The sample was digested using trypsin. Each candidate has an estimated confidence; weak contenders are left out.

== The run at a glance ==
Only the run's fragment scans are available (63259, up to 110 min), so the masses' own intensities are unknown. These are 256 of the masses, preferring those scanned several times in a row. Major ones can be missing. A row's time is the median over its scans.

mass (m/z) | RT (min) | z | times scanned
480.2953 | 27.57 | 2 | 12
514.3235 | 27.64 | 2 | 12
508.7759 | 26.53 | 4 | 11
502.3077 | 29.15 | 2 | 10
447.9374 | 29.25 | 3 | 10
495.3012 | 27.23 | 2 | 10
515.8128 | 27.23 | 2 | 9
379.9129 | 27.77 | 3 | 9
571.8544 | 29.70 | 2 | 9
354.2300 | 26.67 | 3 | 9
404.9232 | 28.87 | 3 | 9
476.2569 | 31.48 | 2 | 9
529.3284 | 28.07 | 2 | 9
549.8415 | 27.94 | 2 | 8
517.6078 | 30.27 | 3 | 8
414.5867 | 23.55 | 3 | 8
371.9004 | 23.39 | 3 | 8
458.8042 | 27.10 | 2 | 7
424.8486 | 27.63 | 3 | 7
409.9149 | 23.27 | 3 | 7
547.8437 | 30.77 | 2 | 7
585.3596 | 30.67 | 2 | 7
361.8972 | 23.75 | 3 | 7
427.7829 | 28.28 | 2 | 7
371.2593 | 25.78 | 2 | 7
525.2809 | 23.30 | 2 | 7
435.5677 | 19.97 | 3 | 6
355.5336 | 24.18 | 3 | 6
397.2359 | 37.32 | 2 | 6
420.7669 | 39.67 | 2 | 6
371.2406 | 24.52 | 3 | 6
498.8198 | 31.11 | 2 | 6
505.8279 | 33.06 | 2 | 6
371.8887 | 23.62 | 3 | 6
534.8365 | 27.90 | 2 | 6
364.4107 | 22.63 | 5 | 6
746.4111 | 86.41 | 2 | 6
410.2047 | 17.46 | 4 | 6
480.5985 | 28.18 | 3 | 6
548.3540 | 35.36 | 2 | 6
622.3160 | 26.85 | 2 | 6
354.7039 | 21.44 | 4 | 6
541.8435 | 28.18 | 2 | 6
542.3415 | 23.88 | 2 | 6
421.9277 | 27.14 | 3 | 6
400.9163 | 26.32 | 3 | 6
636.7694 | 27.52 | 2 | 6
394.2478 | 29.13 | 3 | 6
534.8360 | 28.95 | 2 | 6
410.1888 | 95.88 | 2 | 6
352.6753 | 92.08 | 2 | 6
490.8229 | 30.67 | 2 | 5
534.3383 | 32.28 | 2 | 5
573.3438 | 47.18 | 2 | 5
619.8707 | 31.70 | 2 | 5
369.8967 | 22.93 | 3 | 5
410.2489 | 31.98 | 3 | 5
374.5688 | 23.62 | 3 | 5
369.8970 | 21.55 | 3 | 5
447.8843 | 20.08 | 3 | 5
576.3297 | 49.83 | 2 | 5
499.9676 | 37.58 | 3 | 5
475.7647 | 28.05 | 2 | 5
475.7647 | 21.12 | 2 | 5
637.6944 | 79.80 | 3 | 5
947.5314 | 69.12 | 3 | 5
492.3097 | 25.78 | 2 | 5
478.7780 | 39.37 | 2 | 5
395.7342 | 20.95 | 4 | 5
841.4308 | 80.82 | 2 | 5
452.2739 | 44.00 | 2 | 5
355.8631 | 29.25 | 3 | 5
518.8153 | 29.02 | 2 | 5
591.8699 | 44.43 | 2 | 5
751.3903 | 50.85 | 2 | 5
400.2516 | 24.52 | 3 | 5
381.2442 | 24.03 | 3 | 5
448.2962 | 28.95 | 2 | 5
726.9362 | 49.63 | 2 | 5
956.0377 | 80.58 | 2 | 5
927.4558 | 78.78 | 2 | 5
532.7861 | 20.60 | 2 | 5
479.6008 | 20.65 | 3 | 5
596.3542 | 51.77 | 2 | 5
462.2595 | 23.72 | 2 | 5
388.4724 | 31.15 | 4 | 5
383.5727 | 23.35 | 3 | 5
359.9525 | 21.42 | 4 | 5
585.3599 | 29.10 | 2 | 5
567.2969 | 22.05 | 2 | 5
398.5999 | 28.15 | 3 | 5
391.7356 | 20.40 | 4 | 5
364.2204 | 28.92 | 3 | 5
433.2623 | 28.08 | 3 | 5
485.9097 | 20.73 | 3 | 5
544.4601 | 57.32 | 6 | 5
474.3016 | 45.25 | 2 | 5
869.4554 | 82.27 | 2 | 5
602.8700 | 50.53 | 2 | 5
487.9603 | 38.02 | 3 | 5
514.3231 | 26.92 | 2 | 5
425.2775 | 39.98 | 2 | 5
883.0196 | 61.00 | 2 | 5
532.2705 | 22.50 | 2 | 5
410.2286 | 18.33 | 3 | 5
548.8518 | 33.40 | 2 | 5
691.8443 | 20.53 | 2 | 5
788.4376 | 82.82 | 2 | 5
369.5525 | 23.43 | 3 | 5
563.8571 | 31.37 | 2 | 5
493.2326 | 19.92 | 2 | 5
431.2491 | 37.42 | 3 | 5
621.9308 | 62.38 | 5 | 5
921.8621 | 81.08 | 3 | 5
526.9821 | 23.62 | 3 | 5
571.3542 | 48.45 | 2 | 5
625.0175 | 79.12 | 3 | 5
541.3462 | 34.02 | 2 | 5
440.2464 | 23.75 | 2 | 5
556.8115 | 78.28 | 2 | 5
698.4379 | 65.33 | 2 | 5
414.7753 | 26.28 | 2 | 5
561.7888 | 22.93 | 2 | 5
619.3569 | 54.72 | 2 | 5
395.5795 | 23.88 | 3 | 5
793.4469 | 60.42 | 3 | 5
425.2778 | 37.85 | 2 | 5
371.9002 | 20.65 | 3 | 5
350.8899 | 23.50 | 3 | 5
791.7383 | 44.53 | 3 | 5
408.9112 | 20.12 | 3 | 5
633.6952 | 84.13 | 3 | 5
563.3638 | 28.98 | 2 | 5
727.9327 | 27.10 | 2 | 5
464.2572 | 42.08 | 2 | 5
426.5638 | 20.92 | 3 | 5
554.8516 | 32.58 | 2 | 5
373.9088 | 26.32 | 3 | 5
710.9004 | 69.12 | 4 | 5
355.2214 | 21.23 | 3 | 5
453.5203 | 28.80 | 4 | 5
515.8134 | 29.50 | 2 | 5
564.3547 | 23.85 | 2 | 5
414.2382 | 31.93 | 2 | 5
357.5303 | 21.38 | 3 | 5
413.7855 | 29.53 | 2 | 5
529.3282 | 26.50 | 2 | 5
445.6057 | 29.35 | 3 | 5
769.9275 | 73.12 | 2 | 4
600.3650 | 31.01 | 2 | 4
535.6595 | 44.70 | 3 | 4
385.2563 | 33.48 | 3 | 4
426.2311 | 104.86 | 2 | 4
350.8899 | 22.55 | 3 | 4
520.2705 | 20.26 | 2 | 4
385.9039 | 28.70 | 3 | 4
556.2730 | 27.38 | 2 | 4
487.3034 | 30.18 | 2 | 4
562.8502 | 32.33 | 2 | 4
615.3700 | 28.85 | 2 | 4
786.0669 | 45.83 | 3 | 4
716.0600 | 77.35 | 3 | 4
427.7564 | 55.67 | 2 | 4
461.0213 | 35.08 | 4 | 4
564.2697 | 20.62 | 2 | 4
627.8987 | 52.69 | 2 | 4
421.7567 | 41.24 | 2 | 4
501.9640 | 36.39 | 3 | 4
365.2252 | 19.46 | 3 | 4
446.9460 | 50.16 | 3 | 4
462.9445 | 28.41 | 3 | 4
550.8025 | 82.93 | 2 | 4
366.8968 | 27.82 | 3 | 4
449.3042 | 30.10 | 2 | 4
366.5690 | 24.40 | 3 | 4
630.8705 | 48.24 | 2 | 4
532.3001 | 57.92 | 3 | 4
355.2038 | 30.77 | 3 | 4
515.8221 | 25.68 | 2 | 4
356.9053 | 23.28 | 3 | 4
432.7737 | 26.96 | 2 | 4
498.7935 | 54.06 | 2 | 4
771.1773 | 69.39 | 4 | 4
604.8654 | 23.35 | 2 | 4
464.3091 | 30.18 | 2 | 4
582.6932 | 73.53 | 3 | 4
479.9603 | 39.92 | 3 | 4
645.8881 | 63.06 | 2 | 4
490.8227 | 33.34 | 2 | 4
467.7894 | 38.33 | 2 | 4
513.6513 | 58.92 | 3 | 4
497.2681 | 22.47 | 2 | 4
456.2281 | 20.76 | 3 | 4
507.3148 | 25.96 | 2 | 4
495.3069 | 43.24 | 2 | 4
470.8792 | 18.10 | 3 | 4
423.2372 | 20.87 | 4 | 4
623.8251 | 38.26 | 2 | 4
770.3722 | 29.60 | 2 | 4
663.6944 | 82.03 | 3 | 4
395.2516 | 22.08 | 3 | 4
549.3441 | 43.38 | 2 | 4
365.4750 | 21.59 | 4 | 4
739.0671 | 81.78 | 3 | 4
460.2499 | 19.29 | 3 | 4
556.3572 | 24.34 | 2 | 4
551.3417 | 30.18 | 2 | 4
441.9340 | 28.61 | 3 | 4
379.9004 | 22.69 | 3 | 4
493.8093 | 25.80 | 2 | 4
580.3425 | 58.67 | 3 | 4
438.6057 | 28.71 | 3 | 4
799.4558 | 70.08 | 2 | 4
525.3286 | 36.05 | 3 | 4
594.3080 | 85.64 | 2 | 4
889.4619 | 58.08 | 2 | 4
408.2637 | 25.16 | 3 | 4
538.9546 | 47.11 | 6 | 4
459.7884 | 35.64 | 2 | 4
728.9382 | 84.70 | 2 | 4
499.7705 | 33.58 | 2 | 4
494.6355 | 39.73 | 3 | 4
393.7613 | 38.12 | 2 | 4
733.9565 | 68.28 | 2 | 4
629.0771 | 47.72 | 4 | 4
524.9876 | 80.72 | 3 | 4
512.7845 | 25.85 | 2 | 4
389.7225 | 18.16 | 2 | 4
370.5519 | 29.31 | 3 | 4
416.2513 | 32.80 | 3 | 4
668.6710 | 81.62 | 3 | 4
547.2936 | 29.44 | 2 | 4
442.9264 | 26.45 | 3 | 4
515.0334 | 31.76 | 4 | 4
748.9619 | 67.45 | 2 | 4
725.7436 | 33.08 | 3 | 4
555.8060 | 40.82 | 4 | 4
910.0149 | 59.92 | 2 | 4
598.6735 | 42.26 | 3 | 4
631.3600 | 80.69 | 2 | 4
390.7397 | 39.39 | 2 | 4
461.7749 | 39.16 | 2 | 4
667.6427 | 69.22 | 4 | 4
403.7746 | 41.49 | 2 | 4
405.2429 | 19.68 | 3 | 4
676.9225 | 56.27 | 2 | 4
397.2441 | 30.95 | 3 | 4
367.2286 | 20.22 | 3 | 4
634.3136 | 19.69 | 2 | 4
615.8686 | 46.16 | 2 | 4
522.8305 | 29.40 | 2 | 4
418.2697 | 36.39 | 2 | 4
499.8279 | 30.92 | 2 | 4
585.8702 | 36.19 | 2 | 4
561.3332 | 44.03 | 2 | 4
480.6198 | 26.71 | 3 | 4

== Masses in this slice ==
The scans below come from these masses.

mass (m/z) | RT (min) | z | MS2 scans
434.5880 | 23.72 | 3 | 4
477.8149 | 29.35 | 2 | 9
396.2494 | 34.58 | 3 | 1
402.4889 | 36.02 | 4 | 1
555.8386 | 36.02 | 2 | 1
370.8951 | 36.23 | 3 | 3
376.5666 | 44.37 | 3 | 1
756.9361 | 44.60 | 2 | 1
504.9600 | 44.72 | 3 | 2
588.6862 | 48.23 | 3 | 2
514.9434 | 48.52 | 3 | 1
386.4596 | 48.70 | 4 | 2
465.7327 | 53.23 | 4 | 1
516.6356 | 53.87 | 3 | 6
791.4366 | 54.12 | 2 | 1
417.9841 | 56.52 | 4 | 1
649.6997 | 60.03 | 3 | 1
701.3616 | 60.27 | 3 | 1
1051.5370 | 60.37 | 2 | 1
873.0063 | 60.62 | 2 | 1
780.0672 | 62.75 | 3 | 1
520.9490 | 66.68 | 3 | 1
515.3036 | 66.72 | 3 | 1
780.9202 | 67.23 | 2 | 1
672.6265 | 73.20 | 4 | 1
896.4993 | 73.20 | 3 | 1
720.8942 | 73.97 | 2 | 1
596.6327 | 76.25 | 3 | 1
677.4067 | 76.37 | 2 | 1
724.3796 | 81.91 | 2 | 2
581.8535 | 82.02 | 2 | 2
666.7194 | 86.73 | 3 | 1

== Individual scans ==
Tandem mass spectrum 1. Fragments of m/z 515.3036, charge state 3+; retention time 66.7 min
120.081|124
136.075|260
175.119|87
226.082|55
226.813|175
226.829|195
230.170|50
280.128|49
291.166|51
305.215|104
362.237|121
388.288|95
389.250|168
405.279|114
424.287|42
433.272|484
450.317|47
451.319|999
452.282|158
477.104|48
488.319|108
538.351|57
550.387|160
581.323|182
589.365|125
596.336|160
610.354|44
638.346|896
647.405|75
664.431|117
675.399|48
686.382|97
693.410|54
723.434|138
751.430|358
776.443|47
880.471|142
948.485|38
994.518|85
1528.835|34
Peptide call: (tmtpro)-FEGIENVK(tmtpro)
Match probability: 0.99
Peaks accounted for:
120.08  imm. F
305.22  cleaved tag
424.29  a1
451.32  y1
452.28  b1
550.39  y2
581.32  b2
610.35  a3
638.35  b3
647.41  y3-NH3
664.43  y3
723.43  a4
751.43  b4
776.44  y4-NH3
880.47  b5
994.52  b6

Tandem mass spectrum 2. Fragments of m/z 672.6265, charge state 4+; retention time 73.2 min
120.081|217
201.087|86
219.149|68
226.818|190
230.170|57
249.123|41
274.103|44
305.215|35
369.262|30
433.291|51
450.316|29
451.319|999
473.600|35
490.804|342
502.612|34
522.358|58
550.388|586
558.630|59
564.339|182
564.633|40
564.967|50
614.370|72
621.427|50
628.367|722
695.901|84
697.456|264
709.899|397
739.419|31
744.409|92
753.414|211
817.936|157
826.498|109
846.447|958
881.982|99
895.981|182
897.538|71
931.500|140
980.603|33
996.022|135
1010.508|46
Peptide call: (tmtpro)-K(tmtpro)QDFQYSEGVAEFVK(tmtpro)
Match probability: 0.99
Peaks accounted for:
120.08  imm. F
201.09  internal AE
274.10  internal SEG
305.22  cleaved tag
369.26  b1++
433.29  b2++
451.32  y1
490.80  b3++
550.39  y2
564.34  b4++
628.37  b5++
697.46  y3
709.90  b6++
744.41  b7-H2O++
753.41  b7++
817.94  b8++
826.50  y4
846.45  b9++
895.98  b10++
897.54  y5
931.50  b11++
980.60  b3
996.02  b12++

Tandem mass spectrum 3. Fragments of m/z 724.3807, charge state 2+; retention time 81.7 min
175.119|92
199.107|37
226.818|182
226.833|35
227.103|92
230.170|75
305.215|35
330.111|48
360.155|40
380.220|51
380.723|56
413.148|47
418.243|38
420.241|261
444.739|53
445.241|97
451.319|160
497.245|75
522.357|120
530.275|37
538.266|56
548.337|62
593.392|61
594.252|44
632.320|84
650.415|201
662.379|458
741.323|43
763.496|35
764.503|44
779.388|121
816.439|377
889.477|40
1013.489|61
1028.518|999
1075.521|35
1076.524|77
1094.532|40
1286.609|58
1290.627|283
Peptide call: (tmtpro)-DPDFYAFIR
Match probability: 0.99
Peaks accounted for:
175.12  y1
305.22  cleaved tag
360.16  internal PDF
418.24  y3-NH3
420.24  b1
594.25  internal PDFYA
632.32  b3
741.32  internal PDFYAF
779.39  b4
816.44  y6
1013.49  b6
1028.52  y8

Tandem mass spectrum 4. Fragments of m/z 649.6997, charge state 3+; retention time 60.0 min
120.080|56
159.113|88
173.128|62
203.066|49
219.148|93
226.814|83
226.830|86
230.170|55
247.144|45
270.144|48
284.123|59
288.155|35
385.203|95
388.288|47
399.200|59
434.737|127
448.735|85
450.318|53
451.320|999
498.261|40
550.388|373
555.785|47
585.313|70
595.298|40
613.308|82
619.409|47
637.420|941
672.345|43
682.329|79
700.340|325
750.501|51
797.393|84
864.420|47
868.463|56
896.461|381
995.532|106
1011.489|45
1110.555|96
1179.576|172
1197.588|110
Peptide call: VFQTHSPVVDSISVK(tmtpro)
Match probability: 0.99
Peaks accounted for:
120.08  imm. F
203.07  internal DS
219.15  a2
247.14  b2
270.14  internal SIS-H2O
288.16  internal SIS
399.20  b7++
448.74  b8++
451.32  y1
550.39  y2
555.79  b10++
585.31  a5
595.30  b5-H2O
613.31  b5
619.41  y3-H2O
637.42  y3
672.35  a6
682.33  b6-H2O
700.34  b6
750.50  y4
797.39  b7
868.46  a8
896.46  b8
995.53  b9
1110.56  b10
1179.58  b11-H2O
1197.59  b11

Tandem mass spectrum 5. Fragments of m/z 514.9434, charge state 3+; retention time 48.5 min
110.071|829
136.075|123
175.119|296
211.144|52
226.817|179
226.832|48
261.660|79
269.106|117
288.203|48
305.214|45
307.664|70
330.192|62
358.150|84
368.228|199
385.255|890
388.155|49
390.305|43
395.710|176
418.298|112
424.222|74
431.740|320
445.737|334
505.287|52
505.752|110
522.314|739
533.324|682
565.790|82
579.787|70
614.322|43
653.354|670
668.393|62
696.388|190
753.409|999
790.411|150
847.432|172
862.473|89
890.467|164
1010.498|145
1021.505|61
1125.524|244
Peptide call: (tmtpro)-LDYGHMHPIR
Match probability: 0.99
Peaks accounted for:
110.07  imm. H
136.08  imm. Y
175.12  y1
211.14  internal PI
261.66  y4++
269.11  internal HM
288.20  y2
305.21  cleaved tag
358.15  internal YGH
368.23  y3-NH3
385.26  y3
390.31  a1
395.71  y6++
418.30  b1
424.22  y7++
445.74  b5++
505.29  y4-NH3
505.75  y8++
522.31  y4
533.32  b2
579.79  b7++
653.35  y5
668.39  a3
696.39  b3
753.41  b4
790.41  y6
847.43  y7
862.47  a5
890.47  b5
1010.50  y8
1021.51  b6
1125.52  y9

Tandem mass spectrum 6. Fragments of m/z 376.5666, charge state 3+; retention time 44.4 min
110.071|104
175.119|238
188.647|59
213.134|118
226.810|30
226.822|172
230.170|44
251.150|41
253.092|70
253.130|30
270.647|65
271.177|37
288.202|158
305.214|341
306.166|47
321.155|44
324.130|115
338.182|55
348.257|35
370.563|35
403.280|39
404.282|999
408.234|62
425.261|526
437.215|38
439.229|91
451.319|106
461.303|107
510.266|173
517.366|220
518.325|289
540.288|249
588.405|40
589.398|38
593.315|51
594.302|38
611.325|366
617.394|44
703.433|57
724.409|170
Peptide call: (tmtpro)-VIADHIR
Match probability: 0.99
Peaks accounted for:
110.07  imm. H
175.12  y1
213.13  y3++
251.15  internal HI
253.09  internal DH
270.65  y4++
271.18  y2-NH3
288.20  y2
305.21  cleaved tag
306.17  y5++
324.13  internal ADH
370.56  prec-H2O+++
404.28  b1
408.23  y3-NH3
425.26  y3
437.22  internal IADH
517.37  b2
540.29  y4
588.41  b3
593.32  y5-H2O
594.30  y5-NH3
611.33  y5
703.43  b4
724.41  y6

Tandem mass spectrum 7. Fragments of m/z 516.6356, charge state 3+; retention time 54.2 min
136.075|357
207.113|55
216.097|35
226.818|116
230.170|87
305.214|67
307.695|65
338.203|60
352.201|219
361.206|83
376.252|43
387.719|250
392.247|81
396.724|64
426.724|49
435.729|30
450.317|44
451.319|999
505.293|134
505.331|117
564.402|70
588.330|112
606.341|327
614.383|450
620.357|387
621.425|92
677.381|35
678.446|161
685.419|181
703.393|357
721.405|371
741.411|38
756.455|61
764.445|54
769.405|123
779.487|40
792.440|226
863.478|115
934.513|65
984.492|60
Peptide call: (tmtpro)-SIDTAAAYK(tmtpro)
Match probability: 0.99
Peaks accounted for:
136.08  imm. Y
305.21  cleaved tag
307.70  y2++
392.25  b1
451.32  y1
505.33  b2
614.38  y2
620.36  b3
685.42  y3
703.39  b4-H2O
721.41  b4
756.46  y4
764.45  a5
792.44  b5
863.48  b6
934.51  b7
Probably mixed in: (tmtpro)-AETYTGGLK(tmtpro) [z=3] - b2 505.29, y2 564.40, b3 606.34, y3 621.43, y4 678.45, b4 769.41, b7 984.49

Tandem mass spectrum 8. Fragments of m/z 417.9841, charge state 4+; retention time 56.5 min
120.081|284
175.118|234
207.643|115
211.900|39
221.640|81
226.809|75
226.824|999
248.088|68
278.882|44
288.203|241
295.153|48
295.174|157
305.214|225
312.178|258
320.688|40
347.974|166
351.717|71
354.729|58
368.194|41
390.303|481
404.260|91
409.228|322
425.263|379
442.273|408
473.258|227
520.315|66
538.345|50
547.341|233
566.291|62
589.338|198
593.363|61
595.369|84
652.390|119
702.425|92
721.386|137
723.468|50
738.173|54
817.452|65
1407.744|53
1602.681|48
Peptide call: (tmtpro)-HFLDQEGILHR
Match probability: 0.99
Peaks accounted for:
120.08  imm. F
175.12  y1
221.64  b1++
295.15  y2-NH3
295.17  b2++
305.21  cleaved tag
312.18  y2
351.72  b3++
409.23  b4++
425.26  y3
442.27  b1
473.26  b5++
538.35  y4
566.29  b7++
589.34  b2
595.37  y5
702.43  b3
817.45  b4

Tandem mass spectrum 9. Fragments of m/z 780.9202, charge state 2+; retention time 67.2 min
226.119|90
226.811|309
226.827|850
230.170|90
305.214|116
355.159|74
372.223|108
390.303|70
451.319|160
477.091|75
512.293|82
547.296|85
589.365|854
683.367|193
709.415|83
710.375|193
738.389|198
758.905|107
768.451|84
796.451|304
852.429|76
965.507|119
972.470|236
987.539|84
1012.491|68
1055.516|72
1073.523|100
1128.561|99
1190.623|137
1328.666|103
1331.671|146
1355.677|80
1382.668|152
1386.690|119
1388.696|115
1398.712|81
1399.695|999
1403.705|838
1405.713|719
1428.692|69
Peptide call: (tmtpro)-GAYNFDTVTLR
Match probability: 0.99
Peaks accounted for:
305.21  cleaved tag
372.22  y3-NH3
589.37  y5
710.38  b4
965.51  y8
972.47  b6
1055.52  b7-H2O
1073.52  b7
1128.56  y9

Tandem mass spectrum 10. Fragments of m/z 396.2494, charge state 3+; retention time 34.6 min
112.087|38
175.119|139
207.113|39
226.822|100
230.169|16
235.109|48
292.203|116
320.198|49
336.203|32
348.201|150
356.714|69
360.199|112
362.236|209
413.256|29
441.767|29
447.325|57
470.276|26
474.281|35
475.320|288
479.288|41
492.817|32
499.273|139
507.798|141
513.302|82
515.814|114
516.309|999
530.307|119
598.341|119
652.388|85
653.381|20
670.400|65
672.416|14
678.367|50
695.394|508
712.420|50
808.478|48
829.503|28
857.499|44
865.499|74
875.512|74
Peptide call: (tmtpro)-GLPVRGQR
Match probability: 0.99
Peaks accounted for:
112.09  imm. R-NH3
175.12  y1
348.20  y6-NH3++
356.71  y6++
360.20  y3
362.24  b1
413.26  y7++
447.33  a2
475.32  b2
499.27  y4-NH3
598.34  y5-NH3
695.39  y6-NH3
712.42  y6
808.48  y7-NH3

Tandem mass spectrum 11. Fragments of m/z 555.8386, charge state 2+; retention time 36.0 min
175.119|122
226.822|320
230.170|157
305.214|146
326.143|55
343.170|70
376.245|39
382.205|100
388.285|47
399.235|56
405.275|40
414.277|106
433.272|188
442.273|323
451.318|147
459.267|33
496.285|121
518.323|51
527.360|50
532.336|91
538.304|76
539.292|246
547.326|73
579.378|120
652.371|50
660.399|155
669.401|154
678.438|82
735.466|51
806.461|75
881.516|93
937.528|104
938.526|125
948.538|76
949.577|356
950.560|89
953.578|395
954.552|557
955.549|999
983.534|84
Peptide call: (tmtpro)-HLPVGQR
Match probability: 0.90
Peaks accounted for:
175.12  y1
305.21  cleaved tag
343.17  y3-NH3
376.25  b4++
382.21  internal PVGQ
414.28  a1
442.27  b1
459.27  y4
527.36  a2
539.29  y5-NH3
547.33  prec-NH3++
652.37  y6-NH3
669.40  y6

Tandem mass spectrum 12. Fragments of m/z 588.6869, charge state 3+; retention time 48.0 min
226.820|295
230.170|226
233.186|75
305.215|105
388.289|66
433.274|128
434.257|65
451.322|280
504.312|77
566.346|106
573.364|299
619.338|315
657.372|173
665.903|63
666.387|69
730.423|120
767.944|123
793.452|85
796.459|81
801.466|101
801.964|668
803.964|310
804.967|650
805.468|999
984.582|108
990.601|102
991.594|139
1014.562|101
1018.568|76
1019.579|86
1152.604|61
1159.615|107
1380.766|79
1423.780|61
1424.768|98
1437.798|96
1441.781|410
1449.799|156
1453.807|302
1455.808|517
Peptide call: (tmtpro)-QAN(deam)FK(tmtpro)DK(tmtpro)
Match probability: 0.98
Peaks accounted for:
305.22  cleaved tag
433.27  b1
451.32  y1
504.31  b2
566.35  y2
573.36  y4++
619.34  b3
657.37  b6++

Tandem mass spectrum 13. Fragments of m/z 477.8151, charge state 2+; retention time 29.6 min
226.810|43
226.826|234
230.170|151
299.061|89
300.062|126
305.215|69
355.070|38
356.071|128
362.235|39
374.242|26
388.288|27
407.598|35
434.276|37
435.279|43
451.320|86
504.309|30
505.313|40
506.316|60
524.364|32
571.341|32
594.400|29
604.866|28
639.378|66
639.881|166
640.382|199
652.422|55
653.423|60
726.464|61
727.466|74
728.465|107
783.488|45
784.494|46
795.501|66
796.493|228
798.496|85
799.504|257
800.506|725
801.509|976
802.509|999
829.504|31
Peptide call: no confident match

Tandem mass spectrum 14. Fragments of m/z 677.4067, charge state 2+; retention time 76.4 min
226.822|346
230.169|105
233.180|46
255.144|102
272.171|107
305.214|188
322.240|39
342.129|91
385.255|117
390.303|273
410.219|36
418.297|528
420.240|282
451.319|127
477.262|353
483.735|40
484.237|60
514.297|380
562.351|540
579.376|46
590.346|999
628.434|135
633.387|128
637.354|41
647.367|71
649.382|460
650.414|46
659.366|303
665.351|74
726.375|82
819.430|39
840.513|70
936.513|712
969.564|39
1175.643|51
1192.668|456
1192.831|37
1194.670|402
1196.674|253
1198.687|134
Peptide call: (tmtpro)-IPLPDELPR
Match probability: 0.99
Peaks accounted for:
255.14  y2-NH3
272.17  y2
305.21  cleaved tag
342.13  internal PDE
385.26  y3
390.30  a1
418.30  b1
514.30  y4
628.43  b3
665.35  internal PLPDEL
726.38  y6
840.51  b5
936.51  y8
969.56  b6

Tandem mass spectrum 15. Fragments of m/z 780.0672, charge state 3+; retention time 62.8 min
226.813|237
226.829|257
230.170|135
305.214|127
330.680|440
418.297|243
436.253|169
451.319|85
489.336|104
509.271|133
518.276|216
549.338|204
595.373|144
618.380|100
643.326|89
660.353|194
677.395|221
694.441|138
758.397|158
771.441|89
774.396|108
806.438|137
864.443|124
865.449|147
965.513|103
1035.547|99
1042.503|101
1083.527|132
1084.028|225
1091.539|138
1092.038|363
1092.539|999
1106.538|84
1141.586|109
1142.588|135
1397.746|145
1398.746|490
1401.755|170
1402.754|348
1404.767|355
Peptide call: (tmtpro)-MIQEQTMLNVADNSGARR
Match probability: 0.90
Peaks accounted for:
305.21  cleaved tag
330.68  y6++
436.25  b1
549.34  b2
643.33  y6-NH3
660.35  y6
677.40  b3
774.40  prec-NH3+++
806.44  b4
1035.55  b6
1042.50  y10-NH3
Probably mixed in: (tmtpro)-LAEMDVSGK(tmtpro) [z=2] - y1 451.32, b2 489.34, y3 595.37, b3 618.38, y4 694.44, b5 864.44

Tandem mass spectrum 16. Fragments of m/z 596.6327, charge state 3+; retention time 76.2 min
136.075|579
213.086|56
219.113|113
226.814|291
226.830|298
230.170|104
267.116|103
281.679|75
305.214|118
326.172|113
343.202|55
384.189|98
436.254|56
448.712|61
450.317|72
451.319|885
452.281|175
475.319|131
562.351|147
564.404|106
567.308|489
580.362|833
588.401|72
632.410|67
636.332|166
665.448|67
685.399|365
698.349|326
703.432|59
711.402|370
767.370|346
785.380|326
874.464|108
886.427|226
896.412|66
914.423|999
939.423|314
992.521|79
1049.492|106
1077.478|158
Peptide call: (tmtpro)-FDMSEYMEK(tmtpro)
Match probability: 0.99
Peaks accounted for:
136.08  imm. Y
281.68  y2-H2O++
305.21  cleaved tag
451.32  y1
452.28  b1
562.35  y2-H2O
567.31  b2
580.36  y2
698.35  b3
711.40  y3
767.37  b4-H2O
785.38  b4
874.46  y4
886.43  a5
896.41  b5-H2O
914.42  b5
1049.49  a6
1077.48  b6

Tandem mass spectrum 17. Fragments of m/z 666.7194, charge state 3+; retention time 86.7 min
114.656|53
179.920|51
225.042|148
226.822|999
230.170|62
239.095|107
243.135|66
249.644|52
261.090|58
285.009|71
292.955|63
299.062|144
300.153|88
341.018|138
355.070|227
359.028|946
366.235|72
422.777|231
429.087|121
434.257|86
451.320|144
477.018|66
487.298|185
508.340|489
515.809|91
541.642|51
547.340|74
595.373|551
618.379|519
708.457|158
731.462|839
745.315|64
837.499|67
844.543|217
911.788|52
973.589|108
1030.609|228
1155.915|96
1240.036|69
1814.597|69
Peptide call: (tmtpro)-ELALLEGMEISGK(tmtpro)
Match probability: 0.99
Peaks accounted for:
243.14  internal LE
261.09  internal ME
300.15  internal LEG
434.26  b1
451.32  y1
508.34  y2
547.34  b2
595.37  y3
618.38  b3
708.46  y4
731.46  b4
837.50  y5
844.54  b5
973.59  b6
1030.61  b7

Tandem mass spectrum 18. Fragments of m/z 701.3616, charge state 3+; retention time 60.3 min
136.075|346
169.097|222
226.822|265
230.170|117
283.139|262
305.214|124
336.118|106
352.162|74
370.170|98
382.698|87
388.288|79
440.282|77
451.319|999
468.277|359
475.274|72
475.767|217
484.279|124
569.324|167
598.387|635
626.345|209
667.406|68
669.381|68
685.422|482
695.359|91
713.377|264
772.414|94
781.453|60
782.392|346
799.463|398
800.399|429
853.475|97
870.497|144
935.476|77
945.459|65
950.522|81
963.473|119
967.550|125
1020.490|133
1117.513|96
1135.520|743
Peptide call: (tmtpro)-YTGSSYGDPANSFK(tmtpro)
Match probability: 0.99
Peaks accounted for:
136.08  imm. Y
169.10  internal PA
283.14  internal PAN
305.21  cleaved tag
336.12  internal YGD
370.17  internal PANS
440.28  a1
451.32  y1
468.28  b1
475.27  y6-H2O++
475.77  y6-NH3++
484.28  y6++
569.32  b2
598.39  y2
626.35  b3
667.41  y3-H2O
685.42  y3
713.38  b4
781.45  y4-H2O
782.39  b5-H2O
799.46  y4
853.48  y5-NH3
870.50  y5
935.48  a6
945.46  b6-H2O
950.52  y6-NH3
963.47  b6
967.55  y6
1020.49  b7
1117.51  b8-H2O
1135.52  b8

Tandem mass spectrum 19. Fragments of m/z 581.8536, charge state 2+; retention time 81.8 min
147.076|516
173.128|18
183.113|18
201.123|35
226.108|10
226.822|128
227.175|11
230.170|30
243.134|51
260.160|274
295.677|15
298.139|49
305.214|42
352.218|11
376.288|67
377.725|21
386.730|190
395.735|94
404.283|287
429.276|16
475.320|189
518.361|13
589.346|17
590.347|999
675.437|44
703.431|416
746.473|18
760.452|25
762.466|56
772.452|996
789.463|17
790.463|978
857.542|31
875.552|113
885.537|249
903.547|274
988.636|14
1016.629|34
Peptide call: (tmtpro)-VADISLLQ
Match probability: 0.99
Peaks accounted for:
147.08  y1
173.13  internal IS-CO
183.11  internal IS-H2O
201.12  internal IS
227.18  internal LL
243.13  y2-NH3
260.16  y2
305.21  cleaved tag
376.29  a1
404.28  b1
475.32  b2
590.35  b3
675.44  a4
703.43  b4
762.47  a5
772.45  b5-H2O
790.46  b5
875.55  a6
885.54  b6-H2O
903.55  b6
988.64  a7
1016.63  b7

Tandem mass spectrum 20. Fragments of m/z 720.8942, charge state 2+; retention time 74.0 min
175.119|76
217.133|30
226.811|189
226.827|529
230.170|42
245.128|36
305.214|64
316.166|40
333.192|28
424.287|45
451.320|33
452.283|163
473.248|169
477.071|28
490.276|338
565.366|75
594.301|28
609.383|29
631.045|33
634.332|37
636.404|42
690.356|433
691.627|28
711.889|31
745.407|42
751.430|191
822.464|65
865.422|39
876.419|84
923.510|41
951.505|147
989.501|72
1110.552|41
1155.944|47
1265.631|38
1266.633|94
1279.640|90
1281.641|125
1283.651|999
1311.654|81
Peptide call: (tmtpro)-FIADAEPFAR
Match probability: 0.99
Peaks accounted for:
175.12  y1
217.13  internal PF-CO
245.13  internal PF
305.21  cleaved tag
316.17  internal PFA
424.29  a1
452.28  b1
473.25  y4-NH3
490.28  y4
565.37  b2
636.40  b3
690.36  y6
711.89  prec-H2O++
751.43  b4
822.46  b5
876.42  y8
923.51  a6
951.51  b6
989.50  y9

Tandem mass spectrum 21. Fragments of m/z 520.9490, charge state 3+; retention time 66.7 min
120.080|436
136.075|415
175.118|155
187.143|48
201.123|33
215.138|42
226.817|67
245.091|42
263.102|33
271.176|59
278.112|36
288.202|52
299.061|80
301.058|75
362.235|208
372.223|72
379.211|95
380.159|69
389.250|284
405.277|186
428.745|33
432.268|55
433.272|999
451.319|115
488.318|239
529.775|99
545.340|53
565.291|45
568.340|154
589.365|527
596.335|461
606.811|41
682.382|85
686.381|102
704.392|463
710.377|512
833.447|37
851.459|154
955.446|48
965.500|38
Same neutral mass as scan 9, in a different charge state. The peaks in common include scan 9's b4, y5 and y8.
Peptide call: (tmtpro)-GAYNFDTVTLR
Match probability: 0.99
Peaks accounted for:
120.08  imm. F
136.08  imm. Y
175.12  y1
187.14  internal TL-CO
201.12  internal TV
215.14  internal TL
263.10  internal FD
271.18  y2-NH3
278.11  internal YN
288.20  y2
362.24  b1
372.22  y3-NH3
389.25  y3
405.28  a2
433.27  b2
488.32  y4
568.34  a3
589.37  y5
596.34  b3
682.38  a4
686.38  y6-H2O
704.39  y6
710.38  b4
833.45  y7-H2O
851.46  y7
955.45  b6-NH3
965.50  y8

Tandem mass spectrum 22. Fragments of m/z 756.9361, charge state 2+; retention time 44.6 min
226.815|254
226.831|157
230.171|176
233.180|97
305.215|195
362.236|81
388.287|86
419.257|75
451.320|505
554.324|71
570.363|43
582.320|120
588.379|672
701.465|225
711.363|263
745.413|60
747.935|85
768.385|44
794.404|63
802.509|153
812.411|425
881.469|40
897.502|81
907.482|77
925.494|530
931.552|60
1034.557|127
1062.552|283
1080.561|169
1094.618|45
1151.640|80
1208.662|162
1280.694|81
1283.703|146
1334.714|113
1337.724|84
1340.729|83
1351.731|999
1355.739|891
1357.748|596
Peptide call: (tmtpro)-GGYETLHK(tmtpro)
Match probability: 0.99
Peaks accounted for:
305.22  cleaved tag
362.24  b1
419.26  b2
451.32  y1
554.32  a3
582.32  b3
588.38  y2
701.47  y3
711.36  b4
747.94  prec-H2O++
794.40  b5-H2O
802.51  y4
812.41  b5
897.50  a6
907.48  b6-H2O
925.49  b6
931.55  y5
1034.56  a7
1062.55  b7
1094.62  y6
1151.64  y7

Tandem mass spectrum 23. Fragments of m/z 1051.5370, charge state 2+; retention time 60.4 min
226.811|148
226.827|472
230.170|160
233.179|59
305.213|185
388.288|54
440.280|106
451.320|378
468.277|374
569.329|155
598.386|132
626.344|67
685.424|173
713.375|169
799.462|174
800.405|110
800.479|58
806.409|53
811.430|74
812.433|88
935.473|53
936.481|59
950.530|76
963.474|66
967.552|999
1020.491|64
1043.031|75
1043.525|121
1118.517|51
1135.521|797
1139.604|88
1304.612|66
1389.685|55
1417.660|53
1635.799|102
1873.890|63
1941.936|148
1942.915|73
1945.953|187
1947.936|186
Same neutral mass as scan 18, in a different charge state and at about the same time. The peaks in common include that scan's b6, b7, b8, y1, y2, y3, y4 and y6.
Peptide call: (tmtpro)-YTGSSYGDPANSFK(tmtpro)
Match probability: 0.99
Peaks accounted for:
305.21  cleaved tag
440.28  a1
451.32  y1
468.28  b1
569.33  b2
598.39  y2
626.34  b3
685.42  y3
713.38  b4
799.46  y4
800.41  b5
935.47  a6
936.48  a6 13C
950.53  y6-NH3
963.47  b6
967.55  y6
1020.49  b7
1043.03  prec-NH3++
1043.53  prec-NH3++ 13C
1135.52  b8
1139.60  y8
1389.69  y10
1417.66  b11

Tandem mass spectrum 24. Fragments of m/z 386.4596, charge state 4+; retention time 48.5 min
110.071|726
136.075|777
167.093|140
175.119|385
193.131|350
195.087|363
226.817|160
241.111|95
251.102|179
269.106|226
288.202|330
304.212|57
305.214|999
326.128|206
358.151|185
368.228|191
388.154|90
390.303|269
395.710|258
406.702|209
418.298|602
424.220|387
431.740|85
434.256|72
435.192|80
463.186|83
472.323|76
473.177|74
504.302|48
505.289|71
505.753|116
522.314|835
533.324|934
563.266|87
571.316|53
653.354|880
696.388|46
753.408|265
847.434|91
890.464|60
Same neutral mass as scan 5, in a different charge state and at about the same time. Recurring here: scan 5's y1, y2, y4, y5, y6++, y7, y7++ and y8++.
Peptide call: (tmtpro)-LDYGHMHPIR
Match probability: 0.99
Peaks accounted for:
110.07  imm. H
136.08  imm. Y
167.09  internal GH-CO
175.12  y1
193.13  y3++
195.09  internal GH
241.11  internal HM-CO
269.11  internal HM
288.20  y2
305.21  cleaved tag
326.13  internal GHM
358.15  internal YGH
368.23  y3-NH3
390.30  a1
395.71  y6++
418.30  b1
424.22  y7++
463.19  internal GHMH
473.18  internal DYGH
504.30  y4-H2O
505.29  y4-NH3
505.75  y8++
522.31  y4
533.32  b2
563.27  y9++
653.35  y5
696.39  b3
753.41  b4
847.43  y7
890.46  b5

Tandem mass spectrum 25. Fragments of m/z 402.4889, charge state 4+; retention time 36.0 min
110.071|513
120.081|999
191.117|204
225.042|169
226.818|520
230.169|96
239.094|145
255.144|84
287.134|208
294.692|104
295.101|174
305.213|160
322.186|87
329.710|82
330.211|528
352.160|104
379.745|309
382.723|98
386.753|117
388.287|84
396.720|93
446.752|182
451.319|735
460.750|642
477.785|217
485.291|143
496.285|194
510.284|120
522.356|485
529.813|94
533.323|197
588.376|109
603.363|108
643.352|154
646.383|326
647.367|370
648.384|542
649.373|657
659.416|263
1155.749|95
Peptide call: (tmtpro)-REMAQVHK(tmtpro)
Match probability: 0.95
Peaks accounted for:
110.07  imm. H
294.69  y2++
305.21  cleaved tag
396.72  b4++
451.32  y1
460.75  b5++
510.28  b6++
588.38  y2

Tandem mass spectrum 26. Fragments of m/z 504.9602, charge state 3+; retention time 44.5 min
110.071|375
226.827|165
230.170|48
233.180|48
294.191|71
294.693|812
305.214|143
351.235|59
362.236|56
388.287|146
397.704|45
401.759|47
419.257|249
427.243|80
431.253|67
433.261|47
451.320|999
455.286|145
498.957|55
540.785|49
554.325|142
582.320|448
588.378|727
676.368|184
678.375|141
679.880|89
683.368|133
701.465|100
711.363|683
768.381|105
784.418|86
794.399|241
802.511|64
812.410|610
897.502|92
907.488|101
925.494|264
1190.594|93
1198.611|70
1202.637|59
Same neutral mass as scan 22, at another charge and at about the same time. Recurring here: that scan's b3, b4, b5, b6, y1, y2, y3 and y4.
Peptide call: (tmtpro)-GGYETLHK(tmtpro)
Match probability: 0.99
Peaks accounted for:
110.07  imm. H
294.69  y2++
305.21  cleaved tag
351.24  y3++
362.24  b1
401.76  y4++
419.26  b2
451.32  y1
498.96  prec-H2O+++
554.33  a3
582.32  b3
588.38  y2
683.37  a4
701.47  y3
711.36  b4
784.42  a5
794.40  b5-H2O
802.51  y4
812.41  b5
897.50  a6
907.49  b6-H2O
925.49  b6

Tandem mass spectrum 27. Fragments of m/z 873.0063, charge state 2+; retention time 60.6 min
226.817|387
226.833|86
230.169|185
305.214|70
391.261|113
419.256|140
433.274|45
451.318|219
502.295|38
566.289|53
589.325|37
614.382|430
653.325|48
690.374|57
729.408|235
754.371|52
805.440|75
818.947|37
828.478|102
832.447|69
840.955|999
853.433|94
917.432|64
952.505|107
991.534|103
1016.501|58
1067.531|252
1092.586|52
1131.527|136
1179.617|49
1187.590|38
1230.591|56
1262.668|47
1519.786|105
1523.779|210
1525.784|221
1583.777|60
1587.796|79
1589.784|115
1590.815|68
Peptide call: (tmtpro)-QTATFIEQAK(tmtpro)
Match probability: 0.15
Lower-ranked matches: (tmtpro)-QTATFLEQAK(tmtpro) (confidence 0.15); anything else (confidence 0.70)
Fragments explained for the first candidate:
305.21  cleaved tag
433.27  b1
451.32  y1
Probably mixed in: (tmtpro)-NM(ox)STYVDYK(tmtpro) [z=2] - b2 566.29, y2 614.38, b3 653.33, y3 729.41, b4 754.37, y4 828.48, b5 917.43, b6 1016.50, y6 1092.59, b7 1131.53, y7 1179.62

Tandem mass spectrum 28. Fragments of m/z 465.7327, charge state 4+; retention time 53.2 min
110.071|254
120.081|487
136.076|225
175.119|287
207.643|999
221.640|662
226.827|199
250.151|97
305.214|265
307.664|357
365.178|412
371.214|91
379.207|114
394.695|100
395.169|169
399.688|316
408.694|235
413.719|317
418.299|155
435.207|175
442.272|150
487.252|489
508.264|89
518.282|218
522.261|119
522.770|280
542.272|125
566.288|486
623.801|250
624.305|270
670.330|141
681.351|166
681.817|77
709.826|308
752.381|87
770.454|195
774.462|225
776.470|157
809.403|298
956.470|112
Peptide call: (tmtpro)-HGDDSAFGAYFGRR
Match probability: 0.99
Peaks accounted for:
110.07  imm. H
120.08  imm. F
136.08  imm. Y
175.12  y1
221.64  b1++
250.15  b2++
305.21  cleaved tag
307.66  b3++
365.18  b4++
371.21  y3-NH3
399.69  b5-H2O++
408.69  b5++
413.72  y7++
435.21  b6-H2O++
442.27  b1
487.25  y8++
518.28  y4-NH3
522.77  y9++
566.29  y10++
623.80  y11++
624.31  y11++ 13C
681.35  y5-NH3
709.83  y13++
752.38  y6-NH3
809.40  y7-NH3
956.47  y8-NH3

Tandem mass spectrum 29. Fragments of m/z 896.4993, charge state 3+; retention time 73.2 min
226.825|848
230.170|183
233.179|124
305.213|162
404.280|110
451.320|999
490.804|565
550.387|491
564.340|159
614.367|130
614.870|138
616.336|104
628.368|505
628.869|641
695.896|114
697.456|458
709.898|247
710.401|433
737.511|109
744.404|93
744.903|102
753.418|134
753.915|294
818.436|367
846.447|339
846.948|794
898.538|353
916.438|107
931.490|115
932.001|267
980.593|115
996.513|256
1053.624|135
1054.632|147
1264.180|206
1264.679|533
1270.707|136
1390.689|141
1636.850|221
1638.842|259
Same neutral mass as scan 2, at another charge and at about the same time. The peaks in common include that scan's b5++, b6++, b7++, b9++, b11++, y1, y2 and y3.
Peptide call: (tmtpro)-K(tmtpro)QDFQYSEGVAEFVK(tmtpro)
Match probability: 0.99
Peaks accounted for:
305.21  cleaved tag
451.32  y1
490.80  b3++
550.39  y2
564.34  b4++
628.37  b5++
628.87  b5++ 13C
697.46  y3
709.90  b6++
737.51  b1
744.40  b7-H2O++
744.90  b7-NH3++
753.42  b7++
846.45  b9++
931.49  b11++
980.59  b3
1053.62  y7
1054.63  y7 13C

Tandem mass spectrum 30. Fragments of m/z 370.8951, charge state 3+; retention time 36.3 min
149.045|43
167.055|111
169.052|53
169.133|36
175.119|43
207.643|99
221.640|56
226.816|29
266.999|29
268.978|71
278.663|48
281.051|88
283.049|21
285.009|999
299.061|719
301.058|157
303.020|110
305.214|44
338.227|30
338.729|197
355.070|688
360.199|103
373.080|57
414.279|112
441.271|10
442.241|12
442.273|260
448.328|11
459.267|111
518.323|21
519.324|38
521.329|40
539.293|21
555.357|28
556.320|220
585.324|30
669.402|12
Same neutral mass as scan 11, in a different charge state and at about the same time. The peaks in common include scan 11's b1, y1, y4 and y6.
Peptide call: (tmtpro)-HLPVGQR
Match probability: 0.99
Peaks accounted for:
175.12  y1
221.64  b1++
278.66  y5++
305.21  cleaved tag
360.20  y3
414.28  a1
442.24  y4-NH3
442.27  b1
459.27  y4
539.29  y5-NH3
555.36  b2
556.32  y5
669.40  y6

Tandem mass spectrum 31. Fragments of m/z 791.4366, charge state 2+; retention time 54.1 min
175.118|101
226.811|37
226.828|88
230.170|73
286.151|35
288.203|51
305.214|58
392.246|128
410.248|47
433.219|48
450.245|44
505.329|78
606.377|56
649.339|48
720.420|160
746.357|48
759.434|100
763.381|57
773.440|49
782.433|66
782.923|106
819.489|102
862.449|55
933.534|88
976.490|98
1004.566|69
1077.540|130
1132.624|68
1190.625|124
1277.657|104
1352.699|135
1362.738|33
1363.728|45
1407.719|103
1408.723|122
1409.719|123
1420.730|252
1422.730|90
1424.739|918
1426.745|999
Peptide call: (tmtpro)-SLTNVNAQFQR
Match probability: 0.99
Peaks accounted for:
175.12  y1
286.15  y2-NH3
305.21  cleaved tag
392.25  b1
433.22  y3-NH3
450.25  y3
505.33  b2
606.38  b3
649.34  y5
720.42  b4
746.36  y6-NH3
763.38  y6
782.43  prec-H2O++
782.92  prec-NH3++
819.49  b5
862.45  y7
933.53  b6
976.49  y8
1004.57  b7
1077.54  y9
1132.62  b8
1190.63  y10

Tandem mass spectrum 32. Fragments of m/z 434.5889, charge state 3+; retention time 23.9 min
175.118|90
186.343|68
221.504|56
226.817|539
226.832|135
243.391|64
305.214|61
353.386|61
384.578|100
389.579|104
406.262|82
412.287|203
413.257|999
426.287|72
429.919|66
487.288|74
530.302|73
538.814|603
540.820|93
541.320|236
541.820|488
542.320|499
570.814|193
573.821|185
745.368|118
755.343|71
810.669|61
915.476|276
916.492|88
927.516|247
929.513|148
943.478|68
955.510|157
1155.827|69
Peptide call: unidentified

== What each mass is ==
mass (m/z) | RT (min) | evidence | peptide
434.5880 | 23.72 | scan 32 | unknown
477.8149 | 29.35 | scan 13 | unknown
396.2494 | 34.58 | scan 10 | (tmtpro)-GLPVRGQR
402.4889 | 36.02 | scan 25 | (tmtpro)-REMAQVHK(tmtpro)
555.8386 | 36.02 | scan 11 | (tmtpro)-HLPVGQR
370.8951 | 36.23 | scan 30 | (tmtpro)-HLPVGQR
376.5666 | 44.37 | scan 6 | (tmtpro)-VIADHIR
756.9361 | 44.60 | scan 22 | (tmtpro)-GGYETLHK(tmtpro)
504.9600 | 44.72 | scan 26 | (tmtpro)-GGYETLHK(tmtpro)
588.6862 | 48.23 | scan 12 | (tmtpro)-QAN(deam)FK(tmtpro)DK(tmtpro)
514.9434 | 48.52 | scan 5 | (tmtpro)-LDYGHMHPIR
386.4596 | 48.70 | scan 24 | (tmtpro)-LDYGHMHPIR
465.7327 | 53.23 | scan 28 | (tmtpro)-HGDDSAFGAYFGRR
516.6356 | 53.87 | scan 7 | (tmtpro)-SIDTAAAYK(tmtpro)
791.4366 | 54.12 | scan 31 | (tmtpro)-SLTNVNAQFQR
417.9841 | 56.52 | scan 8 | (tmtpro)-HFLDQEGILHR
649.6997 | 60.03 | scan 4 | VFQTHSPVVDSISVK(tmtpro)
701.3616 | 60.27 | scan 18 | (tmtpro)-YTGSSYGDPANSFK(tmtpro)
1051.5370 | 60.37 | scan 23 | (tmtpro)-YTGSSYGDPANSFK(tmtpro)
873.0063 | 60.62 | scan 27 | (tmtpro)-QTATFIEQAK(tmtpro) (only a guess)
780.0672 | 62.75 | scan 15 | (tmtpro)-MIQEQTMLNVADNSGARR
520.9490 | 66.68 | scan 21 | (tmtpro)-GAYNFDTVTLR
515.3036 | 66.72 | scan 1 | (tmtpro)-FEGIENVK(tmtpro)
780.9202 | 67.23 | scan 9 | (tmtpro)-GAYNFDTVTLR
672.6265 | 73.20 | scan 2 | (tmtpro)-K(tmtpro)QDFQYSEGVAEFVK(tmtpro)
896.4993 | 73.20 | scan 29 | (tmtpro)-K(tmtpro)QDFQYSEGVAEFVK(tmtpro)
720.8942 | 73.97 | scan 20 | (tmtpro)-FIADAEPFAR
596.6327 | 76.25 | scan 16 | (tmtpro)-FDMSEYMEK(tmtpro)
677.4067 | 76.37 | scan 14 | (tmtpro)-IPLPDELPR
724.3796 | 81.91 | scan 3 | (tmtpro)-DPDFYAFIR
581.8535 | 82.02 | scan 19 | (tmtpro)-VADISLLQ
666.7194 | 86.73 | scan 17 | (tmtpro)-ELALLEGMEISGK(tmtpro)